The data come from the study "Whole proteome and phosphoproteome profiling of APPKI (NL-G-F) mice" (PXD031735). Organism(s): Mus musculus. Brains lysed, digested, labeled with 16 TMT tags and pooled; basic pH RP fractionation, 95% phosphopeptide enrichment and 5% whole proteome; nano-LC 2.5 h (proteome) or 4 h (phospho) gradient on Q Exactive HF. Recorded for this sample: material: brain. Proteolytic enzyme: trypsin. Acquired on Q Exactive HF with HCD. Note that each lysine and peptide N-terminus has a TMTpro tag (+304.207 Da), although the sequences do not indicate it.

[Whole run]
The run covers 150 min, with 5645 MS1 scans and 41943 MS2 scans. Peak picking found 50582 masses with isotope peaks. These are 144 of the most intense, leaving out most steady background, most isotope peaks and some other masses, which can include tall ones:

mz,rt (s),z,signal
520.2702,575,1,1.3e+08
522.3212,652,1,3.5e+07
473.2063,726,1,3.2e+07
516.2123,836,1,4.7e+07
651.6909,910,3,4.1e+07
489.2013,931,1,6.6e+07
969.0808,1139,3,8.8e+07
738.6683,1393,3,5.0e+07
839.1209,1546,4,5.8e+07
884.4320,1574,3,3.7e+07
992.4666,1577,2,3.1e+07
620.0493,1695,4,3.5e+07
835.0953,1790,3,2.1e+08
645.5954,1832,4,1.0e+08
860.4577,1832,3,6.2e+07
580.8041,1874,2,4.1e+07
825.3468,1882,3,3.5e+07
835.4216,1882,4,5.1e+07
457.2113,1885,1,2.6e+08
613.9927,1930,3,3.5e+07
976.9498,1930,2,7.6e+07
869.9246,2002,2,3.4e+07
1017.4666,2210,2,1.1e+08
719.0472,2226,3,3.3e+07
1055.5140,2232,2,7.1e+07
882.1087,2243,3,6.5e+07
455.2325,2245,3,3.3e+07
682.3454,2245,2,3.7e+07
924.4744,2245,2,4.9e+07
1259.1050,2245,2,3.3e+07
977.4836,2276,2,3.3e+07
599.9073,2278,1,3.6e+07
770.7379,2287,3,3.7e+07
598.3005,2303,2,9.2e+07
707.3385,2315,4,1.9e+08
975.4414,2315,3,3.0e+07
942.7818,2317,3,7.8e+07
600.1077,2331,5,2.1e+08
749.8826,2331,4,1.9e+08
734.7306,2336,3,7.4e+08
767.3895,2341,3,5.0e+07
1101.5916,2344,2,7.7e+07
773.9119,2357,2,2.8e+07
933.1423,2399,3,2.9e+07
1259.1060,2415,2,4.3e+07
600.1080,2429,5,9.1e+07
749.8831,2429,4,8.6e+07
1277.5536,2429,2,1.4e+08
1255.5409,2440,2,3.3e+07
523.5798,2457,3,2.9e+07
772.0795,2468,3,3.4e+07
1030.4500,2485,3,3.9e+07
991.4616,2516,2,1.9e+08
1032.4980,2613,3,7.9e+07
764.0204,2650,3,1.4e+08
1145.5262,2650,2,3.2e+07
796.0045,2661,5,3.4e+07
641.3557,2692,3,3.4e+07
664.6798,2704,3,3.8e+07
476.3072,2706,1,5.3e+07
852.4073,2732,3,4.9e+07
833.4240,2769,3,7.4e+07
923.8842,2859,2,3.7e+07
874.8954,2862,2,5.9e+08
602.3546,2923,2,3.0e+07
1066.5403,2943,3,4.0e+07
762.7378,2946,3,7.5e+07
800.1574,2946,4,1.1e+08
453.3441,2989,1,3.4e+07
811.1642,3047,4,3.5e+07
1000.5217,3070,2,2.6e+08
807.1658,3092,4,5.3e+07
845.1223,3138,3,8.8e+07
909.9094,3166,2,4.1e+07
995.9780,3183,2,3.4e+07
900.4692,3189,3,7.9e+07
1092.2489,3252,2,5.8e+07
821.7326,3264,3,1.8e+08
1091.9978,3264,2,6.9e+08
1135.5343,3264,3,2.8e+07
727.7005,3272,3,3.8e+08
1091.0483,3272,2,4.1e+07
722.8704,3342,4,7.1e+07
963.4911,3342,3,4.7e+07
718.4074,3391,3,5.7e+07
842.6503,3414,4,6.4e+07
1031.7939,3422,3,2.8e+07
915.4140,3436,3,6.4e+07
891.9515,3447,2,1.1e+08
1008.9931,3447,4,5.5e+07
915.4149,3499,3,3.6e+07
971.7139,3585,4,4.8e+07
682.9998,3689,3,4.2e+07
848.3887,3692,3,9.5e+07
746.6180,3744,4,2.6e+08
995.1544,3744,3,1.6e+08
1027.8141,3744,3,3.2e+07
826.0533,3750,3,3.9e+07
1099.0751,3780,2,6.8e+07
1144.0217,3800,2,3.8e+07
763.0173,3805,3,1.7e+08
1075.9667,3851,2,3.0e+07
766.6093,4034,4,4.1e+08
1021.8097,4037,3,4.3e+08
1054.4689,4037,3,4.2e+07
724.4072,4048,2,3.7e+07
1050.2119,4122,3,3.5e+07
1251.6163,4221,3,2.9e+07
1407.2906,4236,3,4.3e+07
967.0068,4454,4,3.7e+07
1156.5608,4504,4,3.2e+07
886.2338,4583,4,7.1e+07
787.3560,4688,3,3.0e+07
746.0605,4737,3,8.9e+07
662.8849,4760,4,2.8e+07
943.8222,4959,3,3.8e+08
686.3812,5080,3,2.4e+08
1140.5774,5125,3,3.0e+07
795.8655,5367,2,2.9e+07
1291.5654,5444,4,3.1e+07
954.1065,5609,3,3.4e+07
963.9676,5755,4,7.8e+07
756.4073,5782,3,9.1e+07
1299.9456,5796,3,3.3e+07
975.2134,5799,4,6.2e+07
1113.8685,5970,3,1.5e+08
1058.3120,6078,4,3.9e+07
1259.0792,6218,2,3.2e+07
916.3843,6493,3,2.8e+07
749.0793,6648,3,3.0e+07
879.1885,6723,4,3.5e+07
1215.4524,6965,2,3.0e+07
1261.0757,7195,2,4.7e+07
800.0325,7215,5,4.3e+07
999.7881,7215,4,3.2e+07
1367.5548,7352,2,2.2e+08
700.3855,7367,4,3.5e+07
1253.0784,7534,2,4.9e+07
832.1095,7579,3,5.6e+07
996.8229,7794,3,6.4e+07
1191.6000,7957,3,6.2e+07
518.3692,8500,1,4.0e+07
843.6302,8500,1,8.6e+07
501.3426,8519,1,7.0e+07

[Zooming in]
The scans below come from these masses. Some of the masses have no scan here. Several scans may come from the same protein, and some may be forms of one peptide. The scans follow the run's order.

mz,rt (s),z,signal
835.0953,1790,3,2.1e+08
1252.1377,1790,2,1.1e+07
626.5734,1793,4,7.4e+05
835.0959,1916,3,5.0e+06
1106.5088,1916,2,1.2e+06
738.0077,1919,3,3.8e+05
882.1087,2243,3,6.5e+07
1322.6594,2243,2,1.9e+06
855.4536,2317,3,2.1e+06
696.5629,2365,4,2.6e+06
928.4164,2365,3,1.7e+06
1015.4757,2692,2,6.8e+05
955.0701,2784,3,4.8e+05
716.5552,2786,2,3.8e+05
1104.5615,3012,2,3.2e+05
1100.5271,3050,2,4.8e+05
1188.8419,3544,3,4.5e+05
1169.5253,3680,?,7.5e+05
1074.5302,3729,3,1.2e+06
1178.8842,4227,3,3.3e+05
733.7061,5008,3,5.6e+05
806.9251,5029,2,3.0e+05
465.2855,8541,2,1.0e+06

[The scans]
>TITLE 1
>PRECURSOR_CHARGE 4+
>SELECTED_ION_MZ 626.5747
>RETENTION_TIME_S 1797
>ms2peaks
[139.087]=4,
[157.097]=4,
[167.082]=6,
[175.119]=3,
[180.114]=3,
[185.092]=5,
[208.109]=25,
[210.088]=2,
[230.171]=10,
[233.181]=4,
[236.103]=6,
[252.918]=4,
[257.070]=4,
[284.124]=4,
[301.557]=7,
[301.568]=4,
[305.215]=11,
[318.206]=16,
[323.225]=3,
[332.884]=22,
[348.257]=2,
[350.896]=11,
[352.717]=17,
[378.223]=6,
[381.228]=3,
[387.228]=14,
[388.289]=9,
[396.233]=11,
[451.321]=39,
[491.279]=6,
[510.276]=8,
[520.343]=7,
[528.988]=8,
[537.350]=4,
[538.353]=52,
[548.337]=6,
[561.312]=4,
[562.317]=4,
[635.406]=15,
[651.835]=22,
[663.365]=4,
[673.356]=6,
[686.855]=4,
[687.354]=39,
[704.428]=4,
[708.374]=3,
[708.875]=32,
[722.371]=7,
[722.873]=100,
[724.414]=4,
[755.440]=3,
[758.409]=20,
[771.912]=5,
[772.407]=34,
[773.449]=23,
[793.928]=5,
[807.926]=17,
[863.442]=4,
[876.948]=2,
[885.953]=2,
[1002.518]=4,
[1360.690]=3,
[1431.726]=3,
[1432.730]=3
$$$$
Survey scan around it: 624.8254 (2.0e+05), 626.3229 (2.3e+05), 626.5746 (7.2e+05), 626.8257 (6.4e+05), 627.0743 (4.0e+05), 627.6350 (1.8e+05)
Peak labels: b12^2 at 722.873, y2 at 538.353, b11^2 at 687.354, y1 at 451.321, b13^2 at 772.407, b10^2 at 651.835, y4-H3PO4^2 at 352.717, b14^2 at 807.926, y3^2 at 318.206, y3 at 635.406, y5-H3PO4^2 at 396.233, intact tag at 305.215, b7^2 at 510.276, y2-H2O at 520.343, int. PS-H2O at 167.082, b2 at 491.279, int. PS at 185.092, int. PS-CO at 157.097, int. PGE at 284.124, b3 at 562.317, b6 at 863.442, b4 at 663.365, b7-NH3 at 1002.518, y4-H3PO4 at 704.428, b16-H3PO4^2 at 885.953
Leading candidate: GEATAERPGEAAVASS[Phospho]PSK
How sure: 0.98
From: Myristoylated alanine-rich C-kinase substrate (Marcks, P26645)

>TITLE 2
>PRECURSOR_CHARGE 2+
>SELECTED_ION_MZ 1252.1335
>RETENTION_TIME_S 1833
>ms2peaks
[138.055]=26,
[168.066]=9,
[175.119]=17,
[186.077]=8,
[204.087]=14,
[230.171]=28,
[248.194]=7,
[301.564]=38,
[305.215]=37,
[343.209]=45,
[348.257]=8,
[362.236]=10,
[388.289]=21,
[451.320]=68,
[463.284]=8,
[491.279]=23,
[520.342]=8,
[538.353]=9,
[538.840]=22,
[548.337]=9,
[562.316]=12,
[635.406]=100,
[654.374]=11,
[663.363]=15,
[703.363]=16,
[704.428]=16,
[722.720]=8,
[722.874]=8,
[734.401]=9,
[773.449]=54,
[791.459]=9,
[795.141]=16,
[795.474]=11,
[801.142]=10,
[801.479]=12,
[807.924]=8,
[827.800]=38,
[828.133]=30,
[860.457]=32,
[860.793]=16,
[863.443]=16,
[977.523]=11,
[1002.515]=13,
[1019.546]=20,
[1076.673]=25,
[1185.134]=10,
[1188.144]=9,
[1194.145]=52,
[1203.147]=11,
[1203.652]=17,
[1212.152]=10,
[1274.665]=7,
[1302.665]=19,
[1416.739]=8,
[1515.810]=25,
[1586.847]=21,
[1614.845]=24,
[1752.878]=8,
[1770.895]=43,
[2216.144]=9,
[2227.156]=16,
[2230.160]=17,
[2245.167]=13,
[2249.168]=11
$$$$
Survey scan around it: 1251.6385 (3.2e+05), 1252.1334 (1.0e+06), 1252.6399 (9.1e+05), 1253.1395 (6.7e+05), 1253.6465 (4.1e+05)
The same neutral mass as scan 1, at another charge. The peaks in common include scan 1's b3, b4, b6, b12^2, b14^2, y1, y2 and y3.
Peak labels: y3 at 635.406, y1 at 451.320, b16-H3PO4 at 1770.895, intact tag at 305.215, b14 at 1614.845, b2 at 491.279, a14 at 1586.847, b7 at 1019.546, b10 at 1302.665, p-H3PO4^2 isotope at 1203.652, y4-H3PO4 at 704.428, b6 at 863.443, b4 at 663.363, b7-NH3 at 1002.515, b3 at 562.316, p-H3PO4^2 at 1203.147, b1 at 362.236, b5 at 734.401, y5-H3PO4 at 791.459, y2 at 538.353, y2-H2O at 520.342, b14^2 at 807.924, b12^2 at 722.874, a2 at 463.284, a10 at 1274.665
Leading candidate: GEATAERPGEAAVASS[Phospho]PSK
How sure: 0.90
From: Myristoylated alanine-rich C-kinase substrate (Marcks, P26645)

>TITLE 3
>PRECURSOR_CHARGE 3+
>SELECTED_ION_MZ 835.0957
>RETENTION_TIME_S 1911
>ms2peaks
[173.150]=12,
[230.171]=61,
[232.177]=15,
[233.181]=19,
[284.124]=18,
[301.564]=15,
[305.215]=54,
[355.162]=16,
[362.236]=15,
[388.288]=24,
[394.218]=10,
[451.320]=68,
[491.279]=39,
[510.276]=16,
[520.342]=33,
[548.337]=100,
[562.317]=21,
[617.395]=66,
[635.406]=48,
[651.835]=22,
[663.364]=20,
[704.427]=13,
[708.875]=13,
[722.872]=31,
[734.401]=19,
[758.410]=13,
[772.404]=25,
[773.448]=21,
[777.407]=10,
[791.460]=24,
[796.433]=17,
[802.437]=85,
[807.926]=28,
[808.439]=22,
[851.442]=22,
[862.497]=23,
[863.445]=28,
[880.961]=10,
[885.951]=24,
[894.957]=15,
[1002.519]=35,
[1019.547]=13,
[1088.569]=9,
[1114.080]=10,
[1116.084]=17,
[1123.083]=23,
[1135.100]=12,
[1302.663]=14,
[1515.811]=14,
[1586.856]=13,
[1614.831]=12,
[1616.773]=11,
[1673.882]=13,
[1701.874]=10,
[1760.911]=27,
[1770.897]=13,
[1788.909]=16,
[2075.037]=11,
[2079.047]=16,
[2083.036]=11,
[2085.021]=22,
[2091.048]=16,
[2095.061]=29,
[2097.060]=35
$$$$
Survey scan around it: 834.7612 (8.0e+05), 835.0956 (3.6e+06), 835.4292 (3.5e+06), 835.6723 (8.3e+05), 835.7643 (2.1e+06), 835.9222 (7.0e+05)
The same neutral mass as scan 1, at another charge, but 2 min later. The peaks in common include that scan's b6, b7^2, b10^2, b12^2, b13^2, b14^2, y1 and y3.
Peak labels: p-H3PO4^3 at 802.437, y1 at 451.320, y3-H2O at 617.395, intact tag at 305.215, y3 at 635.406, b2 at 491.279, b7-NH3 at 1002.519, y2-H2O at 520.342, b12^2 at 722.872, b14^2 at 807.926, b6 at 863.445, b13^2 at 772.404, y5-H3PO4 at 791.460, b16-H3PO4^2 at 885.951, y6-H3PO4 at 862.497, b15^2 at 851.442, b10^2 at 651.835, b3 at 562.317, b4 at 663.364, b5 at 734.401, int. PGE at 284.124, int. PGEA at 355.162, b7^2 at 510.276, b1 at 362.236, b10 at 1302.663, a14 at 1586.856, b16-H3PO4 at 1770.897, a15 at 1673.882, b7 at 1019.547, y4-H3PO4 at 704.427, b14 at 1614.831, b15 at 1701.874
Leading candidate: GEATAERPGEAAVASS[Phospho]PSK
How sure: 0.70
Other candidates: GEATAERPGEAAVASSPS[Phospho]K - 0.30
The peaks do not settle the modification site.
From: Myristoylated alanine-rich C-kinase substrate (Marcks, P26645)

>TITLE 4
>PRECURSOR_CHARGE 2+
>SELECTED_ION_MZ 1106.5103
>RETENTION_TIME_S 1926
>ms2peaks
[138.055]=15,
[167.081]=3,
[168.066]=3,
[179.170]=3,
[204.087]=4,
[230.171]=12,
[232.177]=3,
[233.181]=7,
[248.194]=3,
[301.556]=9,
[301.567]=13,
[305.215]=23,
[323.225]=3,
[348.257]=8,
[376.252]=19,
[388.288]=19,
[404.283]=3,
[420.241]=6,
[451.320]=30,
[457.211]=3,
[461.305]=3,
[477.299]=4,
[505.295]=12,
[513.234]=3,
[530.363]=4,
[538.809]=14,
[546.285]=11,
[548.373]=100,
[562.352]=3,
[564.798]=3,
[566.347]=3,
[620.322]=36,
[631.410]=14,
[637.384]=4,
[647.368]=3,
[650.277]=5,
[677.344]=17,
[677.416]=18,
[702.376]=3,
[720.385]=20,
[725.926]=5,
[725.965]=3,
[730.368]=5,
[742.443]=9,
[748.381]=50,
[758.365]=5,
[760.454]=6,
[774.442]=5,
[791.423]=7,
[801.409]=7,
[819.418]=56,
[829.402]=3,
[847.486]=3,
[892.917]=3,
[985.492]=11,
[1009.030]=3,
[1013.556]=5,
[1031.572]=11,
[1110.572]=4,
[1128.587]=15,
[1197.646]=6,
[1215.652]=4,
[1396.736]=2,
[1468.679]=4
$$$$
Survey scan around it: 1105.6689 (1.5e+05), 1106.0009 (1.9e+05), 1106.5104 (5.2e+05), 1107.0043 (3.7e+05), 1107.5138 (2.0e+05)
Peak labels: y2 at 548.373, b6 at 819.418, b5 at 748.381, b3 at 620.322, y1 at 451.320, intact tag at 305.215, a5 at 720.385, b1 at 376.252, b4 at 677.344, y3-H3PO4 at 631.410, b2 at 505.295, y7-H3PO4 at 1031.572, b8-H3PO4 at 985.492, a1 at 348.257, b6-H2O at 801.409, a6 at 791.423, y4-H3PO4 at 760.454, b5-H2O at 730.368, a2 at 477.299, y2-H2O at 530.363, y5-H3PO4 at 847.486
Leading candidate: AEDGAAPS[Phospho]PSSET[Phospho]PK
How sure: 0.98
From: Myristoylated alanine-rich C-kinase substrate (Marcks, P26645)

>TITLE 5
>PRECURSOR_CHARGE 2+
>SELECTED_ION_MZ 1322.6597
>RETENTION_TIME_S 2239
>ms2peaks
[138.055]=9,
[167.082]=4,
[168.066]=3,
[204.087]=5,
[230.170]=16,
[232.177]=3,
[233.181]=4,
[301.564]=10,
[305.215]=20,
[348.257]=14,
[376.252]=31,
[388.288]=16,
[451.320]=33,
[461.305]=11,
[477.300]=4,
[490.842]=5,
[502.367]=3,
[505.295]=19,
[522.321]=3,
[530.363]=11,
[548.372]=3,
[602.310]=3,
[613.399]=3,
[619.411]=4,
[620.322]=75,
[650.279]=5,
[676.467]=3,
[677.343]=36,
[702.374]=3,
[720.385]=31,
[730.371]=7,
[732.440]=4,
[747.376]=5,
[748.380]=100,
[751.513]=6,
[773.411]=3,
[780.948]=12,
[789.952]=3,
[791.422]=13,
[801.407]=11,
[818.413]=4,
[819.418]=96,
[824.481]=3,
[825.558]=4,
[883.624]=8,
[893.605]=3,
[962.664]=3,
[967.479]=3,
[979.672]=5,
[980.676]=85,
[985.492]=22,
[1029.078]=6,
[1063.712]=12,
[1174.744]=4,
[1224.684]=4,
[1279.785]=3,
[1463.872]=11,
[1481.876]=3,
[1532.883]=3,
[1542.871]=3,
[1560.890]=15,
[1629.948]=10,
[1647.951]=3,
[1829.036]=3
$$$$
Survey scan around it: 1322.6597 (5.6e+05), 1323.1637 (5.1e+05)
Against scan 4, the neutral mass is about 432.30 Da heavier. Recurring here: scan 4's b1, b2, b3, b4, b5, b6 and y1. Moved by the same mass: that scan's y2 to 980.676 (y3 here).
Peak labels: b5 at 748.380, b6 at 819.418, y3 at 980.676, b3 at 620.322, b4 at 677.343, y1 at 451.320, a5 at 720.385, b1 at 376.252, b8-H3PO4 at 985.492, intact tag at 305.215, b2 at 505.295, a1 at 348.257, a6 at 791.422, y4-H3PO4 at 1063.712, b6-H2O at 801.407, int. PK at 530.363, y8-H3PO4 at 1463.872, y2 at 883.624, b5-H2O at 730.371, a2 at 477.300, y8-H3PO4^2 at 732.440, y3-H2O at 962.664, b3-H2O at 602.310, y6-H3PO4 at 1279.785, int. PK-CO at 502.367
Leading candidate: AEDGAAPS[Phospho]PSSET[Phospho]PKK
How sure: 0.95
From: Myristoylated alanine-rich C-kinase substrate (Marcks, P26645)

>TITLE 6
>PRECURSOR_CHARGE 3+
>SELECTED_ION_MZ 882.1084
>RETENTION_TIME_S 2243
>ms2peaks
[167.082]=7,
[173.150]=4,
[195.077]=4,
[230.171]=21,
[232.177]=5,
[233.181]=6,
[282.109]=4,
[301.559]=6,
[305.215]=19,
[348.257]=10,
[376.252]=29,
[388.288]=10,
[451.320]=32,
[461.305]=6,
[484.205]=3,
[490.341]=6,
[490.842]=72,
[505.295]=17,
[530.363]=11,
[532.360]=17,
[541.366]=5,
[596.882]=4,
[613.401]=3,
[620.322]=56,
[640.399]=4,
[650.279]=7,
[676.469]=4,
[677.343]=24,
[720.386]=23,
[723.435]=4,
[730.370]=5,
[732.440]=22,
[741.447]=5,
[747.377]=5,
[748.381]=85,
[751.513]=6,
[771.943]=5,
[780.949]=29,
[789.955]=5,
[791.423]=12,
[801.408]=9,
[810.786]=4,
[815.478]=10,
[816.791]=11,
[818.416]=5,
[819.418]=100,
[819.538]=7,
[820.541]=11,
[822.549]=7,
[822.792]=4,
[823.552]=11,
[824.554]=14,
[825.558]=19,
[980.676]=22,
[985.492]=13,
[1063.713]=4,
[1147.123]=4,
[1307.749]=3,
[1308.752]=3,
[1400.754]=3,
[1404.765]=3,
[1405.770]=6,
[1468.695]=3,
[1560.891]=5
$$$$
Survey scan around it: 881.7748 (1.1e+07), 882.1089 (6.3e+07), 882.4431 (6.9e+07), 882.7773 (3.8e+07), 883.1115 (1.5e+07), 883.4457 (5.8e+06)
The same neutral mass as scan 5, in a different charge state and at about the same time. Shared peaks include that scan's b1, b2, b3, b4, b5, b6, y1 and y3.
Peak labels: b6 at 819.418, b5 at 748.381, y3^2 at 490.842, b3 at 620.322, y1 at 451.320, b1 at 376.252, b4 at 677.343, a5 at 720.386, y3 at 980.676, y8-H3PO4^2 at 732.440, intact tag at 305.215, y4-H3PO4^2 at 532.360, b2 at 505.295, b8-H3PO4 at 985.492, a6 at 791.423, int. PK at 530.363, a1 at 348.257, b6-H2O at 801.408, b5-H2O at 730.370, y5-H3PO4^2 at 596.882, y4-H3PO4 at 1063.713, y6-H3PO4^2 at 640.399
Leading candidate: AEDGAAPS[Phospho]PSSET[Phospho]PKK
How sure: 0.95
From: Myristoylated alanine-rich C-kinase substrate (Marcks, P26645)

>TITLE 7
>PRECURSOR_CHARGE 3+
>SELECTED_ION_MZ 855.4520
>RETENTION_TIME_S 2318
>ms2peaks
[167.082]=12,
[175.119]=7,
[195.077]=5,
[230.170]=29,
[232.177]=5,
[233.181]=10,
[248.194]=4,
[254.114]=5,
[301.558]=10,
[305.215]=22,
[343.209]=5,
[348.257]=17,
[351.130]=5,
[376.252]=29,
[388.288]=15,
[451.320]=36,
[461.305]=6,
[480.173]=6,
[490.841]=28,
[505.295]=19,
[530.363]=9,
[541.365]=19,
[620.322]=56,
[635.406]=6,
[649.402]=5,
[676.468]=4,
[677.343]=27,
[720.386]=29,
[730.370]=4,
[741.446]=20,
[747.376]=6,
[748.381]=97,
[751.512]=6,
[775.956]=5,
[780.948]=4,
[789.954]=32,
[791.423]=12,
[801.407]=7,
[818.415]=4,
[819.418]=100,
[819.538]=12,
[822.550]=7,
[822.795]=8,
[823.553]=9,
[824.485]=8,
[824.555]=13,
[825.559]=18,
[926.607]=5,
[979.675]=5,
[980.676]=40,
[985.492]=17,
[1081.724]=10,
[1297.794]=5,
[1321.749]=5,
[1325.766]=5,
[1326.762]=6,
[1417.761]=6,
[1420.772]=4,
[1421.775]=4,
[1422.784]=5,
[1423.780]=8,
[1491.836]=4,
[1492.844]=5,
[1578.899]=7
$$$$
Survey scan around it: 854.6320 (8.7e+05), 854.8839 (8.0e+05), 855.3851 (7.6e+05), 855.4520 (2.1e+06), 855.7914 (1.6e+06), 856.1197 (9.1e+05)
Compared with scan 6, this peptide measures about 79.97 Da lighter. Shared peaks include that scan's b2, b3, b4, b5, b6, y1, y3 and y3^2.
Peak labels: b6 at 819.418, b5 at 748.381, b3 at 620.322, y3 at 980.676, y1 at 451.320, b1 at 376.252, a5 at 720.386, y3^2 at 490.841, b4 at 677.343, intact tag at 305.215, y8^2 at 741.446, y4^2 at 541.365, b2 at 505.295, b8-H3PO4 at 985.492, a1 at 348.257, a6 at 791.423, y4 at 1081.724, int. PK at 530.363, y10-H3PO4^2 at 824.485, p-H3PO4^3 at 822.795, b6-H2O at 801.407, y6^2 at 649.402, y9-H3PO4^2 at 775.956, y6 at 1297.794, b5-H2O at 730.370
Leading candidate: AEDGAAPS[Phospho]PSSETPKK
How sure: 0.99
From: Myristoylated alanine-rich C-kinase substrate (Marcks, P26645)

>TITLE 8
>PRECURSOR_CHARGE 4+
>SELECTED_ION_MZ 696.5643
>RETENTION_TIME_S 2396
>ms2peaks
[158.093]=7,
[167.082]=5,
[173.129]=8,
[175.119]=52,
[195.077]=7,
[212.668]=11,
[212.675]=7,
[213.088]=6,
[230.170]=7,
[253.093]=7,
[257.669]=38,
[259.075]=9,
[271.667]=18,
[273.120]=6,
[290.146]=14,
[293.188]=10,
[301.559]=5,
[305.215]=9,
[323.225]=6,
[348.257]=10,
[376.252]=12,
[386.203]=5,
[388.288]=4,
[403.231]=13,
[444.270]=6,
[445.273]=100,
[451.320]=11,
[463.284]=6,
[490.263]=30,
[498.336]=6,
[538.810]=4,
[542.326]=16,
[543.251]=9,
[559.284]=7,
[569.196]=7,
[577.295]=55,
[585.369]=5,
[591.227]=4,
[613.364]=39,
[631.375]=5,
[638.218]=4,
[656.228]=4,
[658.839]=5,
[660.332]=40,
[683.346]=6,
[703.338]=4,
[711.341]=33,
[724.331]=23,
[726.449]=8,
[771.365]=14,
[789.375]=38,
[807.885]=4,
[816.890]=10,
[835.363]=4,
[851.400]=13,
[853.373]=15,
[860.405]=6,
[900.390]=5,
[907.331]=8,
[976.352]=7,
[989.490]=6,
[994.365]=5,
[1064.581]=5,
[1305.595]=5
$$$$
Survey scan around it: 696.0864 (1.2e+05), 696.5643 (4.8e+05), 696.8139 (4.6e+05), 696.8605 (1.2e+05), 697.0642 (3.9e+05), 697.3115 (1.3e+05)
Peak labels: b2-H3PO4 at 445.273, y5 at 577.295, y1 at 175.119, y6-CH4SO at 660.332, b4-H3PO4 at 613.364, y7-CH4SO at 789.375, b4 at 711.341, y4 at 490.263, y6 at 724.331, b3-H3PO4 at 542.326, y7 at 853.373, y2 at 290.146, y3 at 403.231, b1 at 376.252, a1 at 348.257, b15-H3PO4^2 at 816.890, intact tag at 305.215, b2 at 543.251, b5-H3PO4 at 726.449, int. HD at 253.093, y1-NH3 at 158.093, y5-H2O at 559.284, y2-NH3 at 273.120, y9-CH4SO at 989.490, a4 at 683.346, b16-H3PO4^2 at 860.405, b11-H3PO4^2 at 658.839, y3-NH3 at 386.203, b9-H3PO4 at 1064.581, b16-H2O^2 at 900.390, y13-CH4SO at 1305.595, y7-H2O at 835.363
Leading candidate: AS[Phospho]PALGSGHHDGSGDSLEM[Oxidation]SSLDR
How sure: 0.99
From: Mitochondrial import receptor subunit TOM70 (Tomm70, Q9CZW5)

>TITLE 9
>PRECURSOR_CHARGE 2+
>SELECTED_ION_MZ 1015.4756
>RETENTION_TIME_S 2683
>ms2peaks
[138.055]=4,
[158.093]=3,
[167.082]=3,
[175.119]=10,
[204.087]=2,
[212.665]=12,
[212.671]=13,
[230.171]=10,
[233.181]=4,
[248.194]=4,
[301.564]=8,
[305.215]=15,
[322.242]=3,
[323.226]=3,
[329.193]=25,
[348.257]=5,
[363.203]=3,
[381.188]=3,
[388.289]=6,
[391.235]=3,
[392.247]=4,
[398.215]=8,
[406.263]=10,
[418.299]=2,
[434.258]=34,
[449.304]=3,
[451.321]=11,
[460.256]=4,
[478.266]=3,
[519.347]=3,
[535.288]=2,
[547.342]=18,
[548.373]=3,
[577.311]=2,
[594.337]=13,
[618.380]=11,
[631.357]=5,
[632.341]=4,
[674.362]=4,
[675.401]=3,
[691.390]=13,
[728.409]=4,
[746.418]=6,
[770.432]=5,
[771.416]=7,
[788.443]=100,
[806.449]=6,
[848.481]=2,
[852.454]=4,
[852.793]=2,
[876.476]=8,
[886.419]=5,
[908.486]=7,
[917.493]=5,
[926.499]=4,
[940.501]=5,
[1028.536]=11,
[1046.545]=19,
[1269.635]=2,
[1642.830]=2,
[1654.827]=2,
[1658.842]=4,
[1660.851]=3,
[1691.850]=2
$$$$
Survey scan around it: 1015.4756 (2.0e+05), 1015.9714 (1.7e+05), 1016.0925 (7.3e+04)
Peak labels: y8-H3PO4 at 788.443, b1 at 434.258, y3 at 329.193, b8-H3PO4 at 1046.545, b2 at 547.342, intact tag at 305.215, y7-H3PO4 at 691.390, y6-H3PO4 at 594.337, b3 at 618.380, y1 at 175.119, a1 at 406.263, y4-H3PO4 at 398.215, b6 at 876.476, y8 at 886.419, b4 at 675.401, a2 at 519.347, y1-NH3 at 158.093, int. PPPV at 391.235, a6 at 848.481
Leading candidate: ELAGNSST[Phospho]PPPVS[Phospho]PGR
How sure: 0.85
Other candidates: ELAGNSS[Phospho]TPPPVS[Phospho]PGR - 0.15
The peaks do not settle the modification site.
From: B-cell lymphoma/leukemia 11B (Bcl11b, Q99PV8)

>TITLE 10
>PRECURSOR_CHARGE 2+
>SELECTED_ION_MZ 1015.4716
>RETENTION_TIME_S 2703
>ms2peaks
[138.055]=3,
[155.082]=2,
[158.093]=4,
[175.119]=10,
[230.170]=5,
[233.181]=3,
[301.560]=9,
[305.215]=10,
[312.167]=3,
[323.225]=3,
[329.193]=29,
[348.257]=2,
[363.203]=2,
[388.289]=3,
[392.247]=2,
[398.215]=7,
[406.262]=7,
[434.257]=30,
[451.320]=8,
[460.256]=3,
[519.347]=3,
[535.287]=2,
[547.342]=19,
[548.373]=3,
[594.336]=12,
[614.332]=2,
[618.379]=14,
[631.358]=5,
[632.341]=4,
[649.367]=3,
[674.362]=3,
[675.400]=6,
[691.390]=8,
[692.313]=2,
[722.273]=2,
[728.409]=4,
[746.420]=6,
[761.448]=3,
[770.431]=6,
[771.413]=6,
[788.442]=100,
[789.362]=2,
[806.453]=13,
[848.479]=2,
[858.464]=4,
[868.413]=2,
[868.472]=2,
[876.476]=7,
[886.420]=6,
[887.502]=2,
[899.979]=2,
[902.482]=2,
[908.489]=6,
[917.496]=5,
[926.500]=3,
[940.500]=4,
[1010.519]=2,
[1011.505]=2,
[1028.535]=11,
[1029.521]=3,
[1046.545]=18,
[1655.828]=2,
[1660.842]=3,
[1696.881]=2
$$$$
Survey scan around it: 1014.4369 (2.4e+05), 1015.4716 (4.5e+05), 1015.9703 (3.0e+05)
Same precursor as scan 9 and at about the same time. The peaks in common include that scan's b1, b2, b3, b4, b6, y1, y3 and y8.
Peak labels: y8-H3PO4 at 788.442, b1 at 434.257, y3 at 329.193, b2 at 547.342, b8-H3PO4 at 1046.545, b3 at 618.379, y6-H3PO4 at 594.336, y1 at 175.119, intact tag at 305.215, y7-H3PO4 at 691.390, b6 at 876.476, y4-H3PO4 at 398.215, a1 at 406.262, b4 at 675.400, y8 at 886.420, b6-H2O at 858.464, y1-NH3 at 158.093, a2 at 519.347, y3-NH3 at 312.167, a6 at 848.479, y6 at 692.313, int. PG at 155.082, y8-H2O at 868.413, y7 at 789.362
Leading candidate: ELAGNSST[Phospho]PPPVS[Phospho]PGR
How sure: 0.90
Other candidates: ELAGNSS[Phospho]TPPPVS[Phospho]PGR - 0.10
The peaks do not settle the modification site.
From: B-cell lymphoma/leukemia 11B (Bcl11b, Q99PV8)

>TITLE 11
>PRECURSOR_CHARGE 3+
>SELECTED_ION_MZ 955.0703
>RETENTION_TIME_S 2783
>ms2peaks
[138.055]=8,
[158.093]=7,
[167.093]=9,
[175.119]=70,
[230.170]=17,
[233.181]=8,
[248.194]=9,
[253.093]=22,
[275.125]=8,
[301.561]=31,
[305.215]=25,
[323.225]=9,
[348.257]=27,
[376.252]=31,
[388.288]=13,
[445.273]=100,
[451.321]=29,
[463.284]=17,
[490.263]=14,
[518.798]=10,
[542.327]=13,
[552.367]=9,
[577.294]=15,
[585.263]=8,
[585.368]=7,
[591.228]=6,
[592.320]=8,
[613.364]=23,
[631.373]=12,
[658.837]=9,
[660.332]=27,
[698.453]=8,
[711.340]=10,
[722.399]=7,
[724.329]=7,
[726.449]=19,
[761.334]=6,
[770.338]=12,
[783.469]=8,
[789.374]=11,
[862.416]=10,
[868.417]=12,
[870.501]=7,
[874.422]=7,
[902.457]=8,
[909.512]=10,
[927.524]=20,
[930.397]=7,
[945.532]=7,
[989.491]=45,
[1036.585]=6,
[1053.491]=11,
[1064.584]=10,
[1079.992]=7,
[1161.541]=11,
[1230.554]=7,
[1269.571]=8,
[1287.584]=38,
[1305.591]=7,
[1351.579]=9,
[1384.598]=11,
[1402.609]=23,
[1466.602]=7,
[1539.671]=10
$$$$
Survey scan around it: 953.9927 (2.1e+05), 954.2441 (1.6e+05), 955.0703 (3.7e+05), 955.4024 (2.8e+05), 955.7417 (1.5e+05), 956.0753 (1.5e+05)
Compared with scan 8, this peptide measures about 79.96 Da heavier. The peaks in common include that scan's b1, b4, y1, y4, y5 and y6.
Peak labels: b2-H3PO4 at 445.273, y1 at 175.119, y9-CH4SO at 989.491, b1 at 376.252, a1 at 348.257, y6-CH4SO at 660.332, intact tag at 305.215, b4-H3PO4 at 613.364, int. HD at 253.093, b8-H3PO4 at 927.524, b5-H3PO4 at 726.449, y5 at 577.294, y4 at 490.263, b3-H3PO4 at 542.327, y7-CH4SO at 789.374, y11-CH4SO at 1161.541, y9 at 1053.491, b9-H3PO4 at 1064.584, b4 at 711.340, b11-H3PO4^2 at 658.837, y13-H3PO4 at 1351.579, int. HH at 275.125, y8-CH4SO at 902.457, b6-H3PO4 at 783.469, y1-NH3 at 158.093, b7-H3PO4 at 870.501, y14-H3PO4 at 1466.602, y6 at 724.329
Leading candidate: AS[Phospho]PALGSGHHDGS[Phospho]GDSLEM[Oxidation]SSLDR
How sure: 0.95
From: Mitochondrial import receptor subunit TOM70 (Tomm70, Q9CZW5)

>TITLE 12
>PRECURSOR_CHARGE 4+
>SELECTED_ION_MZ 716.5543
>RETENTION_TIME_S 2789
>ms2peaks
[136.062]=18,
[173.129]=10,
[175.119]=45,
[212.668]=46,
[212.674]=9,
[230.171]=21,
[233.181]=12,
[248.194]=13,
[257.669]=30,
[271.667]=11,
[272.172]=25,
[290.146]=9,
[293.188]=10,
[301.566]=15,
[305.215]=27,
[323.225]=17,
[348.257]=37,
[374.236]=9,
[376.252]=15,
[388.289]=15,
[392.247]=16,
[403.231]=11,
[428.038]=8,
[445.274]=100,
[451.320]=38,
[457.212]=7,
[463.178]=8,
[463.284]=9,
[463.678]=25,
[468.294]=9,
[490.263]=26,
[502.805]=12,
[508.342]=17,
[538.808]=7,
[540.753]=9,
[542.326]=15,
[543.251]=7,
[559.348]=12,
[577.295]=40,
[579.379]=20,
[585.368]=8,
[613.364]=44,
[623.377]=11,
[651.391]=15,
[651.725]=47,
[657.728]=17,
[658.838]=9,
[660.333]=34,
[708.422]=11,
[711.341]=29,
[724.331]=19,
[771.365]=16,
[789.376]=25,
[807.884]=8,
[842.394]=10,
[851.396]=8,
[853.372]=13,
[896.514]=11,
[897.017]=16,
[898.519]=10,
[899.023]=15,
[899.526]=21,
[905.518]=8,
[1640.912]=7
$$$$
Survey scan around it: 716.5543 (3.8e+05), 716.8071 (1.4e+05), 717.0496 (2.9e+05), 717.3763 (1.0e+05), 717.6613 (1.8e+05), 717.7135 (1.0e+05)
Peak labels: b2-H3PO4 at 445.274, y1 at 175.119, b4-H3PO4 at 613.364, y5 at 577.295, a1 at 348.257, y6-CH4SO at 660.333, b4 at 711.341, intact tag at 305.215, y4 at 490.263, y7-CH4SO at 789.376, y6 at 724.331, b1 at 376.252, b3-H3PO4 at 542.326, y7 at 853.372, y3 at 403.231, b11-H3PO4^2 at 658.838, y2 at 290.146, b2 at 543.251
Leading candidate: AS[Phospho]PALGSGHHDGSGDS[Phospho]LEM[Oxidation]SSLDR
How sure: 0.50
Other candidates: AS[Phospho]PALGSGHHDGS[Phospho]GDSLEM[Oxidation]SSLDR - 0.45; AS[Phospho]PALGS[Phospho]GHHDGSGDSLEM[Oxidation]SSLDR - 0.05
The peaks do not settle the modification site.
From: Mitochondrial import receptor subunit TOM70 (Tomm70, Q9CZW5)

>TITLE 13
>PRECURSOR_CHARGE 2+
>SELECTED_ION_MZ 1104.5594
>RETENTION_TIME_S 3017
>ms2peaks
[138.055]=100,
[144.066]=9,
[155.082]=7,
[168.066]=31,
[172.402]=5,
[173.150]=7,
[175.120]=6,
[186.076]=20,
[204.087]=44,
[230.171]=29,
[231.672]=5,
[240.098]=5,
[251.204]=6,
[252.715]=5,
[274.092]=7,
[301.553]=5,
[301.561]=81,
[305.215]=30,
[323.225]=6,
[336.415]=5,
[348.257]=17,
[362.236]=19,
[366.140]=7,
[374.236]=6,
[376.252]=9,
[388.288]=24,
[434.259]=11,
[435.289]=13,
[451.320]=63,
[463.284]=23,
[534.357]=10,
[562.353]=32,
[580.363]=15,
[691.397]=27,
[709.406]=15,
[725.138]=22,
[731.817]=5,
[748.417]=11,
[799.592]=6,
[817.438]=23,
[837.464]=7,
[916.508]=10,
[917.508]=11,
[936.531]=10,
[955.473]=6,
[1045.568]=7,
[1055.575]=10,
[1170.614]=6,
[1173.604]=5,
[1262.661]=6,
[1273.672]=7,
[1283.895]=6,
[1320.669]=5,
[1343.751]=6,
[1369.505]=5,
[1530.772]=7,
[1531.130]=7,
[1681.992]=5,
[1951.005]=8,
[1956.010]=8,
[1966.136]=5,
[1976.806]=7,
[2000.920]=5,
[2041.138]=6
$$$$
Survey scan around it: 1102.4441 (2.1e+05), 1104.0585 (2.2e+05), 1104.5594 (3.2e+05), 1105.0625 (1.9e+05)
Peak labels: y1 at 451.320, b3 at 562.353, intact tag at 305.215, b4 at 691.397, b2 at 463.284, b6-H3PO4 at 817.438, b1 at 362.236, y2 at 580.363, y3 at 709.406, a2 at 435.289, b5 at 748.417, b7-H3PO4 isotope at 917.508, b7-H3PO4 at 916.508, y5 at 936.531, a3 at 534.357, y4 at 837.464, b9-H3PO4 at 1173.604
Leading candidate: GTVEGS[Phospho]VQEVQEEK at M+1
How sure: 0.98
From: PHD finger protein 24 (Phf24, Q80TL4)

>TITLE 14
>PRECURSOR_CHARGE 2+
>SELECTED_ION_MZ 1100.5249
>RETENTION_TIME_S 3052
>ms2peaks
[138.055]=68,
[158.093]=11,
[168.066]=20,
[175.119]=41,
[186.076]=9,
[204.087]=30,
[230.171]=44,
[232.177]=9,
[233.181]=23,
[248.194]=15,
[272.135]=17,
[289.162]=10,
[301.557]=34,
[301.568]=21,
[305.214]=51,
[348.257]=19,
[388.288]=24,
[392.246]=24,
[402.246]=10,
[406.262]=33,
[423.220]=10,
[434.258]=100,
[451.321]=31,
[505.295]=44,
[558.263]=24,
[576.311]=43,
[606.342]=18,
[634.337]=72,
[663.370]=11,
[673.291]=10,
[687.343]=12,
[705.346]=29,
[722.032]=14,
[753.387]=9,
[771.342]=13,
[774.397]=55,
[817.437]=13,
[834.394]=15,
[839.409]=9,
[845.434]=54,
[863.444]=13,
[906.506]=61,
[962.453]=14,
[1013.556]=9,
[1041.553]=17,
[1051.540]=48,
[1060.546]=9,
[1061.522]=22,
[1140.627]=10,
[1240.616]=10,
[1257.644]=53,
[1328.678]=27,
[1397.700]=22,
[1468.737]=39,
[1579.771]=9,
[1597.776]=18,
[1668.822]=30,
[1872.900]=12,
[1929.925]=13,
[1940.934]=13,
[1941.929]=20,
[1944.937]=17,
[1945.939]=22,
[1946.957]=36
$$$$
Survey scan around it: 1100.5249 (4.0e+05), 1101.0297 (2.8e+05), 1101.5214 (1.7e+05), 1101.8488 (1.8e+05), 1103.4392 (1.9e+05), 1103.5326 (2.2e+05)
Peak labels: b1 at 434.258, b3 at 634.337, b5-H3PO4 at 774.397, b6-H3PO4 at 845.434, y11 at 1257.644, intact tag at 305.214, p-H3PO4^2 at 1051.540, b2 at 505.295, y5 at 576.311, y1 at 175.119, y14-H3PO4 at 1468.737, a1 at 406.262, y16-H3PO4 at 1668.822, y6 at 705.346, y12 at 1328.678, y9 at 1061.522, y15-H3PO4 at 1597.776, a3 at 606.342, b8-H3PO4 at 1041.553, y2-NH3 at 272.135, y7 at 834.394, y8 at 962.453, y6-H2O at 687.343, y1-NH3 at 158.093, y3 at 402.246, y2 at 289.162, y11-NH3 at 1240.616, b9-H3PO4 at 1140.627
Leading candidate: EAEAS[Phospho]APVVQEESSINR
How sure: 0.99
From: PHD finger protein 24 (Phf24, Q80TL4)

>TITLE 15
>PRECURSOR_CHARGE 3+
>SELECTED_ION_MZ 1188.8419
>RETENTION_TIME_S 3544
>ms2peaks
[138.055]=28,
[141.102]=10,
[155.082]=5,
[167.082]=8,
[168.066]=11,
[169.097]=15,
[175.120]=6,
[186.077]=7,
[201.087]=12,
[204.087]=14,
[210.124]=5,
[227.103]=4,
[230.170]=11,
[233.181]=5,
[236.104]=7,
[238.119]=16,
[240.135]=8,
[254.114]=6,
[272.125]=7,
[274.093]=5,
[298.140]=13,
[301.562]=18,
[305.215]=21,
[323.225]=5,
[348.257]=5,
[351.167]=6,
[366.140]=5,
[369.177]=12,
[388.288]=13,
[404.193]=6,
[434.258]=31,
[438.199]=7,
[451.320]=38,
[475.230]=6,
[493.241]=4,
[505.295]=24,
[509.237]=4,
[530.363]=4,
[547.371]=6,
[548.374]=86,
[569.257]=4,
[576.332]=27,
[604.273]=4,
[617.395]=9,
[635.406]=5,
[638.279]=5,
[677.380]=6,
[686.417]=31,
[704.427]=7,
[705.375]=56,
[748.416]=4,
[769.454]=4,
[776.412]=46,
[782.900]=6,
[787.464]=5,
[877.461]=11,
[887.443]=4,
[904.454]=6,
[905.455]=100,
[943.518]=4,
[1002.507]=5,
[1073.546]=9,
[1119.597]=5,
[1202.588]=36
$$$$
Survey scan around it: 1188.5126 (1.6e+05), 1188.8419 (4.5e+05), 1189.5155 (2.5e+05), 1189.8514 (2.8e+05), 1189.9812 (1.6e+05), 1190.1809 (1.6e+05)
Peak labels: b6 at 905.455, y2 at 548.374, b4 at 705.375, b5 at 776.412, y1 at 451.320, b9 at 1202.588, b1 at 434.258, b3 at 576.332, b2 at 505.295, intact tag at 305.215, int. PA at 169.097, int. AEP at 298.140, int. AEPA at 369.177, int. AE at 201.087, a6 at 877.461, int. PA-CO at 141.102, b8 at 1073.546, y3-H2O at 617.395, int. PAA at 240.135, int. AAE at 272.125, y4-H3PO4 at 704.427, int. AAE-H2O at 254.114, a4 at 677.380, b7 at 1002.507, y3 at 635.406, int. PAAEAE at 569.257, y2-H2O at 530.363, b6-H2O at 887.443, int. EP at 227.103, a5 at 748.416
Leading candidate: EAAEAEPAEPSS[Phospho]PAAEAEGASASS[Phospho]TS[Phospho]SPK
How sure: 0.10
Other candidates: EAAEAEPAEPSS[Phospho]PAAEAEGASAS[Phospho]STS[Phospho]SPK - 0.05; EAAEAEPAEPSS[Phospho]PAAEAEGAS[Phospho]ASSTS[Phospho]SPK - 0.05; EAAEAEPAEPSSPAAEAEGASAS[Phospho]S[Phospho]TS[Phospho]SPK - 0.05
The peaks do not settle the modification site.
From: Myristoylated alanine-rich C-kinase substrate (Marcks, P26645), if the peptide is right

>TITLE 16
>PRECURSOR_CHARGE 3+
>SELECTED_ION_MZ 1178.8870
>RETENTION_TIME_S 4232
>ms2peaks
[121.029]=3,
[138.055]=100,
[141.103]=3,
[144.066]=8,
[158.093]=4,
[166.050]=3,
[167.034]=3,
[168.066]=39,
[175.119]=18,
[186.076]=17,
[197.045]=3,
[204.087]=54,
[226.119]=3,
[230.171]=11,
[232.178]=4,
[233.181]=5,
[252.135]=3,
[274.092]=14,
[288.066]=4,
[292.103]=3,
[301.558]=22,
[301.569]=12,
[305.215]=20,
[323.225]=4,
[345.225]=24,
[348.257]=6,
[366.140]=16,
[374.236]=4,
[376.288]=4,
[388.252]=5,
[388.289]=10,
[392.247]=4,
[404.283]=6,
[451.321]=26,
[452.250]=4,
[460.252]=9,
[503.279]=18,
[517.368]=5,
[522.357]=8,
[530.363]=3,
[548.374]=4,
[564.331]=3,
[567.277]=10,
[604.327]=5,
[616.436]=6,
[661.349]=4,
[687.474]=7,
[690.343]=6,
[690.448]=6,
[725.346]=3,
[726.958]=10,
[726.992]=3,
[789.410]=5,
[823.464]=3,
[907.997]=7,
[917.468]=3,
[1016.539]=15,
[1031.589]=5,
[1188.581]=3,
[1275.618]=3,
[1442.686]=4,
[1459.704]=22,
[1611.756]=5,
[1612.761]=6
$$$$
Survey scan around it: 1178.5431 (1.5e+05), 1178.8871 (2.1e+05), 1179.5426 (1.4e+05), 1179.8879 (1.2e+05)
Peak labels: y3 at 345.225, y14 at 1459.704, intact tag at 305.215, y1 at 175.119, b2-CH4SO at 503.279, y9 at 1016.539, b2 at 567.277, y4 at 460.252, int. LSGK at 690.448, y6 at 690.343, y7 at 789.410, b3-CH4SO at 604.327, y1-NH3 at 158.093, b1 at 452.250, y14-NH3 at 1442.686, b4-CH4SO at 661.349, y11 at 1188.581, y12 at 1275.618, b4 at 725.346, y8 at 917.468
Leading candidate: M[Oxidation]DTGPQS[Phospho]LSGKST[Phospho]PSSGDVQVTEDAVR at M+1
How sure: 0.40
Other candidates: M[Oxidation]DTGPQSLS[Phospho]GKST[Phospho]PSSGDVQVTEDAVR at M+1 - 0.15; M[Oxidation]DTGPQS[Phospho]LSGKS[Phospho]TPSSGDVQVTEDAVR at M+1 - 0.10; M[Oxidation]DTGPQS[Phospho]LS[Phospho]GKSTPSSGDVQVTEDAVR at M+1 - 0.10
The peaks do not settle the modification site.
From: General transcription factor IIF subunit 1 (Gtf2f1, Q3THK3), if the peptide is right

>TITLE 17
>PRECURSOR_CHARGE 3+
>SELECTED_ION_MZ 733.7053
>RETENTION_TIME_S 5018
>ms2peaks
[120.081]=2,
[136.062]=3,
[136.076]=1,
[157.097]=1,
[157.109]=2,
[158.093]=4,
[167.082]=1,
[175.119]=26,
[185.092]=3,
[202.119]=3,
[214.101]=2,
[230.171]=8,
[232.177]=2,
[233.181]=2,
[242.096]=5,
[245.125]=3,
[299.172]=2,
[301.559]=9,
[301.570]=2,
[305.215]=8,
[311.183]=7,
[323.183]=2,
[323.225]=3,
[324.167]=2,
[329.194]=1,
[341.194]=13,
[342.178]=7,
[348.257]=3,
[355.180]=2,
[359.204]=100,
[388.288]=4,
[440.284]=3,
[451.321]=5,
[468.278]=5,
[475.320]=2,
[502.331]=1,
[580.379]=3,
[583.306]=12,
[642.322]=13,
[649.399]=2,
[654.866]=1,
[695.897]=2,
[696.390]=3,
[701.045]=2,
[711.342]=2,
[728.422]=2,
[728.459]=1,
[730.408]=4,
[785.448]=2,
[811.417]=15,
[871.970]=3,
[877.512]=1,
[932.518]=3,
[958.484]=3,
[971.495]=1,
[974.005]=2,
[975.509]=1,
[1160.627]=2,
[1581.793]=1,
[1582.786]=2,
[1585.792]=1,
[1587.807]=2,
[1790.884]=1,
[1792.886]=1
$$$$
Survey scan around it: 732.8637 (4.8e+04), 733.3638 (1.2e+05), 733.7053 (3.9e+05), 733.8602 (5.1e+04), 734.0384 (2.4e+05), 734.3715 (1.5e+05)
Peak labels: y3 at 359.204, y1 at 175.119, b4 at 811.417, y6 at 642.322, y3-H2O at 341.194, b2 at 583.306, intact tag at 305.215, y3-NH3 at 342.178, b1 at 468.278, b7-H3PO4^2 at 730.408, y1-NH3 at 158.093, a1 at 440.284, int. PS at 185.092, b3 at 696.390, b10-H3PO4^2 at 871.970, y2-NH3 at 245.125, int. FK at 580.379, b5 at 958.484, y7-H3PO4 at 711.342, p-H3PO4^3 at 701.045, imm. F at 120.081, y1-H2O at 157.109, b6^2 at 695.897, imm. Y at 136.076, int. PS-H2O at 167.082, int. PS-CO at 157.097
Leading candidate: YDLDFKS[Phospho]PADPSR
How sure: 0.99
From: Gamma-enolase (Eno2, P17183)

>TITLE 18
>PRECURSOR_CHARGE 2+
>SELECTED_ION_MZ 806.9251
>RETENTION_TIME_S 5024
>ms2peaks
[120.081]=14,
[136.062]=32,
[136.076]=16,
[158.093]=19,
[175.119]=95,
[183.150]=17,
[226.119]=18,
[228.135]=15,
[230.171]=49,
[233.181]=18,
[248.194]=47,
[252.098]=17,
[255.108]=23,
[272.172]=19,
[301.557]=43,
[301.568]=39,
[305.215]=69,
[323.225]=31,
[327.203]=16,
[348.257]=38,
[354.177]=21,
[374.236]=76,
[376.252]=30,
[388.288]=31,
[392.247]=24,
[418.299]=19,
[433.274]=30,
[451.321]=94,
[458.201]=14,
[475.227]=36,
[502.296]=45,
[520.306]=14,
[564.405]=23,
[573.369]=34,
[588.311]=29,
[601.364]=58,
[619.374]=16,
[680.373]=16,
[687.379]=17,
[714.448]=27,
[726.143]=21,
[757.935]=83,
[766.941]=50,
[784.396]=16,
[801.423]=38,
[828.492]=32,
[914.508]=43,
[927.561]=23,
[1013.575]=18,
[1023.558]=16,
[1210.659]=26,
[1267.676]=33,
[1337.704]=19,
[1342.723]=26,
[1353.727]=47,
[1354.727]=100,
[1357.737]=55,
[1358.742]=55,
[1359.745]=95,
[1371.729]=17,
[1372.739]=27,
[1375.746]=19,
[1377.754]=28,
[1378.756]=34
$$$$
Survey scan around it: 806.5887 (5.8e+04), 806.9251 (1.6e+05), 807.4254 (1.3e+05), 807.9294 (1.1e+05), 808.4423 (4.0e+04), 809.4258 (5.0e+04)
Peak labels: y1 at 175.119, p-H3PO4^2 at 757.935, intact tag at 305.215, b3-H3PO4 at 601.364, b2-H3PO4 at 502.296, y8 at 914.508, y7 at 801.423, y4 at 475.227, b5-H3PO4 at 828.492, y5 at 588.311, b4-H3PO4 at 714.448, b6-H3PO4 at 927.561, y1-NH3 at 158.093, y9 at 1013.575, y6 at 687.379, int. VIN at 327.203, y7-NH3 at 784.396, y4-NH3 at 458.201
Leading candidate: S[Phospho]QVINVIGNER
How sure: 0.99
From: Dedicator of cytokinesis protein 1 (Dock1, Q8BUR4)

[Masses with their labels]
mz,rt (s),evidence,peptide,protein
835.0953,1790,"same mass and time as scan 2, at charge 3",GEATAERPGEAAVASS[Phospho]PSK,Marcks
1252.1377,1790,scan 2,GEATAERPGEAAVASS[Phospho]PSK,Marcks
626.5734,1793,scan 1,GEATAERPGEAAVASS[Phospho]PSK,Marcks
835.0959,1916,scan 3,GEATAERPGEAAVASS[Phospho]PSK (site uncertain),Marcks
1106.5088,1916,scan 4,AEDGAAPS[Phospho]PSSET[Phospho]PK,Marcks
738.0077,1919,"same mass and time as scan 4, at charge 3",AEDGAAPS[Phospho]PSSET[Phospho]PK,Marcks
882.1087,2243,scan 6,AEDGAAPS[Phospho]PSSET[Phospho]PKK,Marcks
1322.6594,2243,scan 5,AEDGAAPS[Phospho]PSSET[Phospho]PKK,Marcks
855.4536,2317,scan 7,AEDGAAPS[Phospho]PSSETPKK,Marcks
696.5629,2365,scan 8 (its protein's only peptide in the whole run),AS[Phospho]PALGSGHHDGSGDSLEM[Oxidation]SSLDR,Tomm70 (rests on one peptide)
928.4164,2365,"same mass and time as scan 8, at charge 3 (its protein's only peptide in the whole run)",AS[Phospho]PALGSGHHDGSGDSLEM[Oxidation]SSLDR,Tomm70 (rests on one peptide)
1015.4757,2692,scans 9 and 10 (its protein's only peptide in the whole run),ELAGNSST[Phospho]PPPVS[Phospho]PGR (site uncertain),Bcl11b (rests on one peptide)
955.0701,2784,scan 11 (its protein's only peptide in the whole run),AS[Phospho]PALGSGHHDGS[Phospho]GDSLEM[Oxidation]SSLDR,Tomm70 (rests on one peptide)
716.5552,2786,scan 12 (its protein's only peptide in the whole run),AS[Phospho]PALGSGHHDGSGDS[Phospho]LEM[Oxidation]SSLDR (site uncertain),Tomm70 (rests on one peptide)
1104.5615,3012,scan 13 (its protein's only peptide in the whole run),GTVEGS[Phospho]VQEVQEEK at M+1,Phf24 (rests on one peptide)
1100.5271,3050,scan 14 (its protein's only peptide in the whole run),EAEAS[Phospho]APVVQEESSINR,Phf24 (rests on one peptide)
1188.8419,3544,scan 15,EAAEAEPAEPSS[Phospho]PAAEAEGASASS[Phospho]TS[Phospho]SPK (only a guess),"Marcks, if the peptide is right"
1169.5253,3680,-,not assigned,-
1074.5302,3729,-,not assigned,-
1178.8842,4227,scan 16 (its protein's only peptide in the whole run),M[Oxidation]DTGPQS[Phospho]LSGKST[Phospho]PSSGDVQVTEDAVR at M+1 (only a guess),"Gtf2f1, if the peptide is right (rests on one peptide)"
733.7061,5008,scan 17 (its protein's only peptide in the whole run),YDLDFKS[Phospho]PADPSR,Eno2 (rests on one peptide)
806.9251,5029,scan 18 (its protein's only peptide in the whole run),S[Phospho]QVINVIGNER,Dock1 (rests on one peptide)
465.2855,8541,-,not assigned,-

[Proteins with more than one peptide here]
- Scans 1, 2, 3, 4, 5, 6 and 7: 3 peptides of Myristoylated alanine-rich C-kinase substrate (Marcks, P26645). These scans cover residues 12-30 and 131-146 of its 309 residues. Scan 15 may belong here too.
- Scans 13 and 14: 2 peptides of PHD finger protein 24 (Phf24, Q80TL4). These scans cover residues 46-76 of its 400 residues.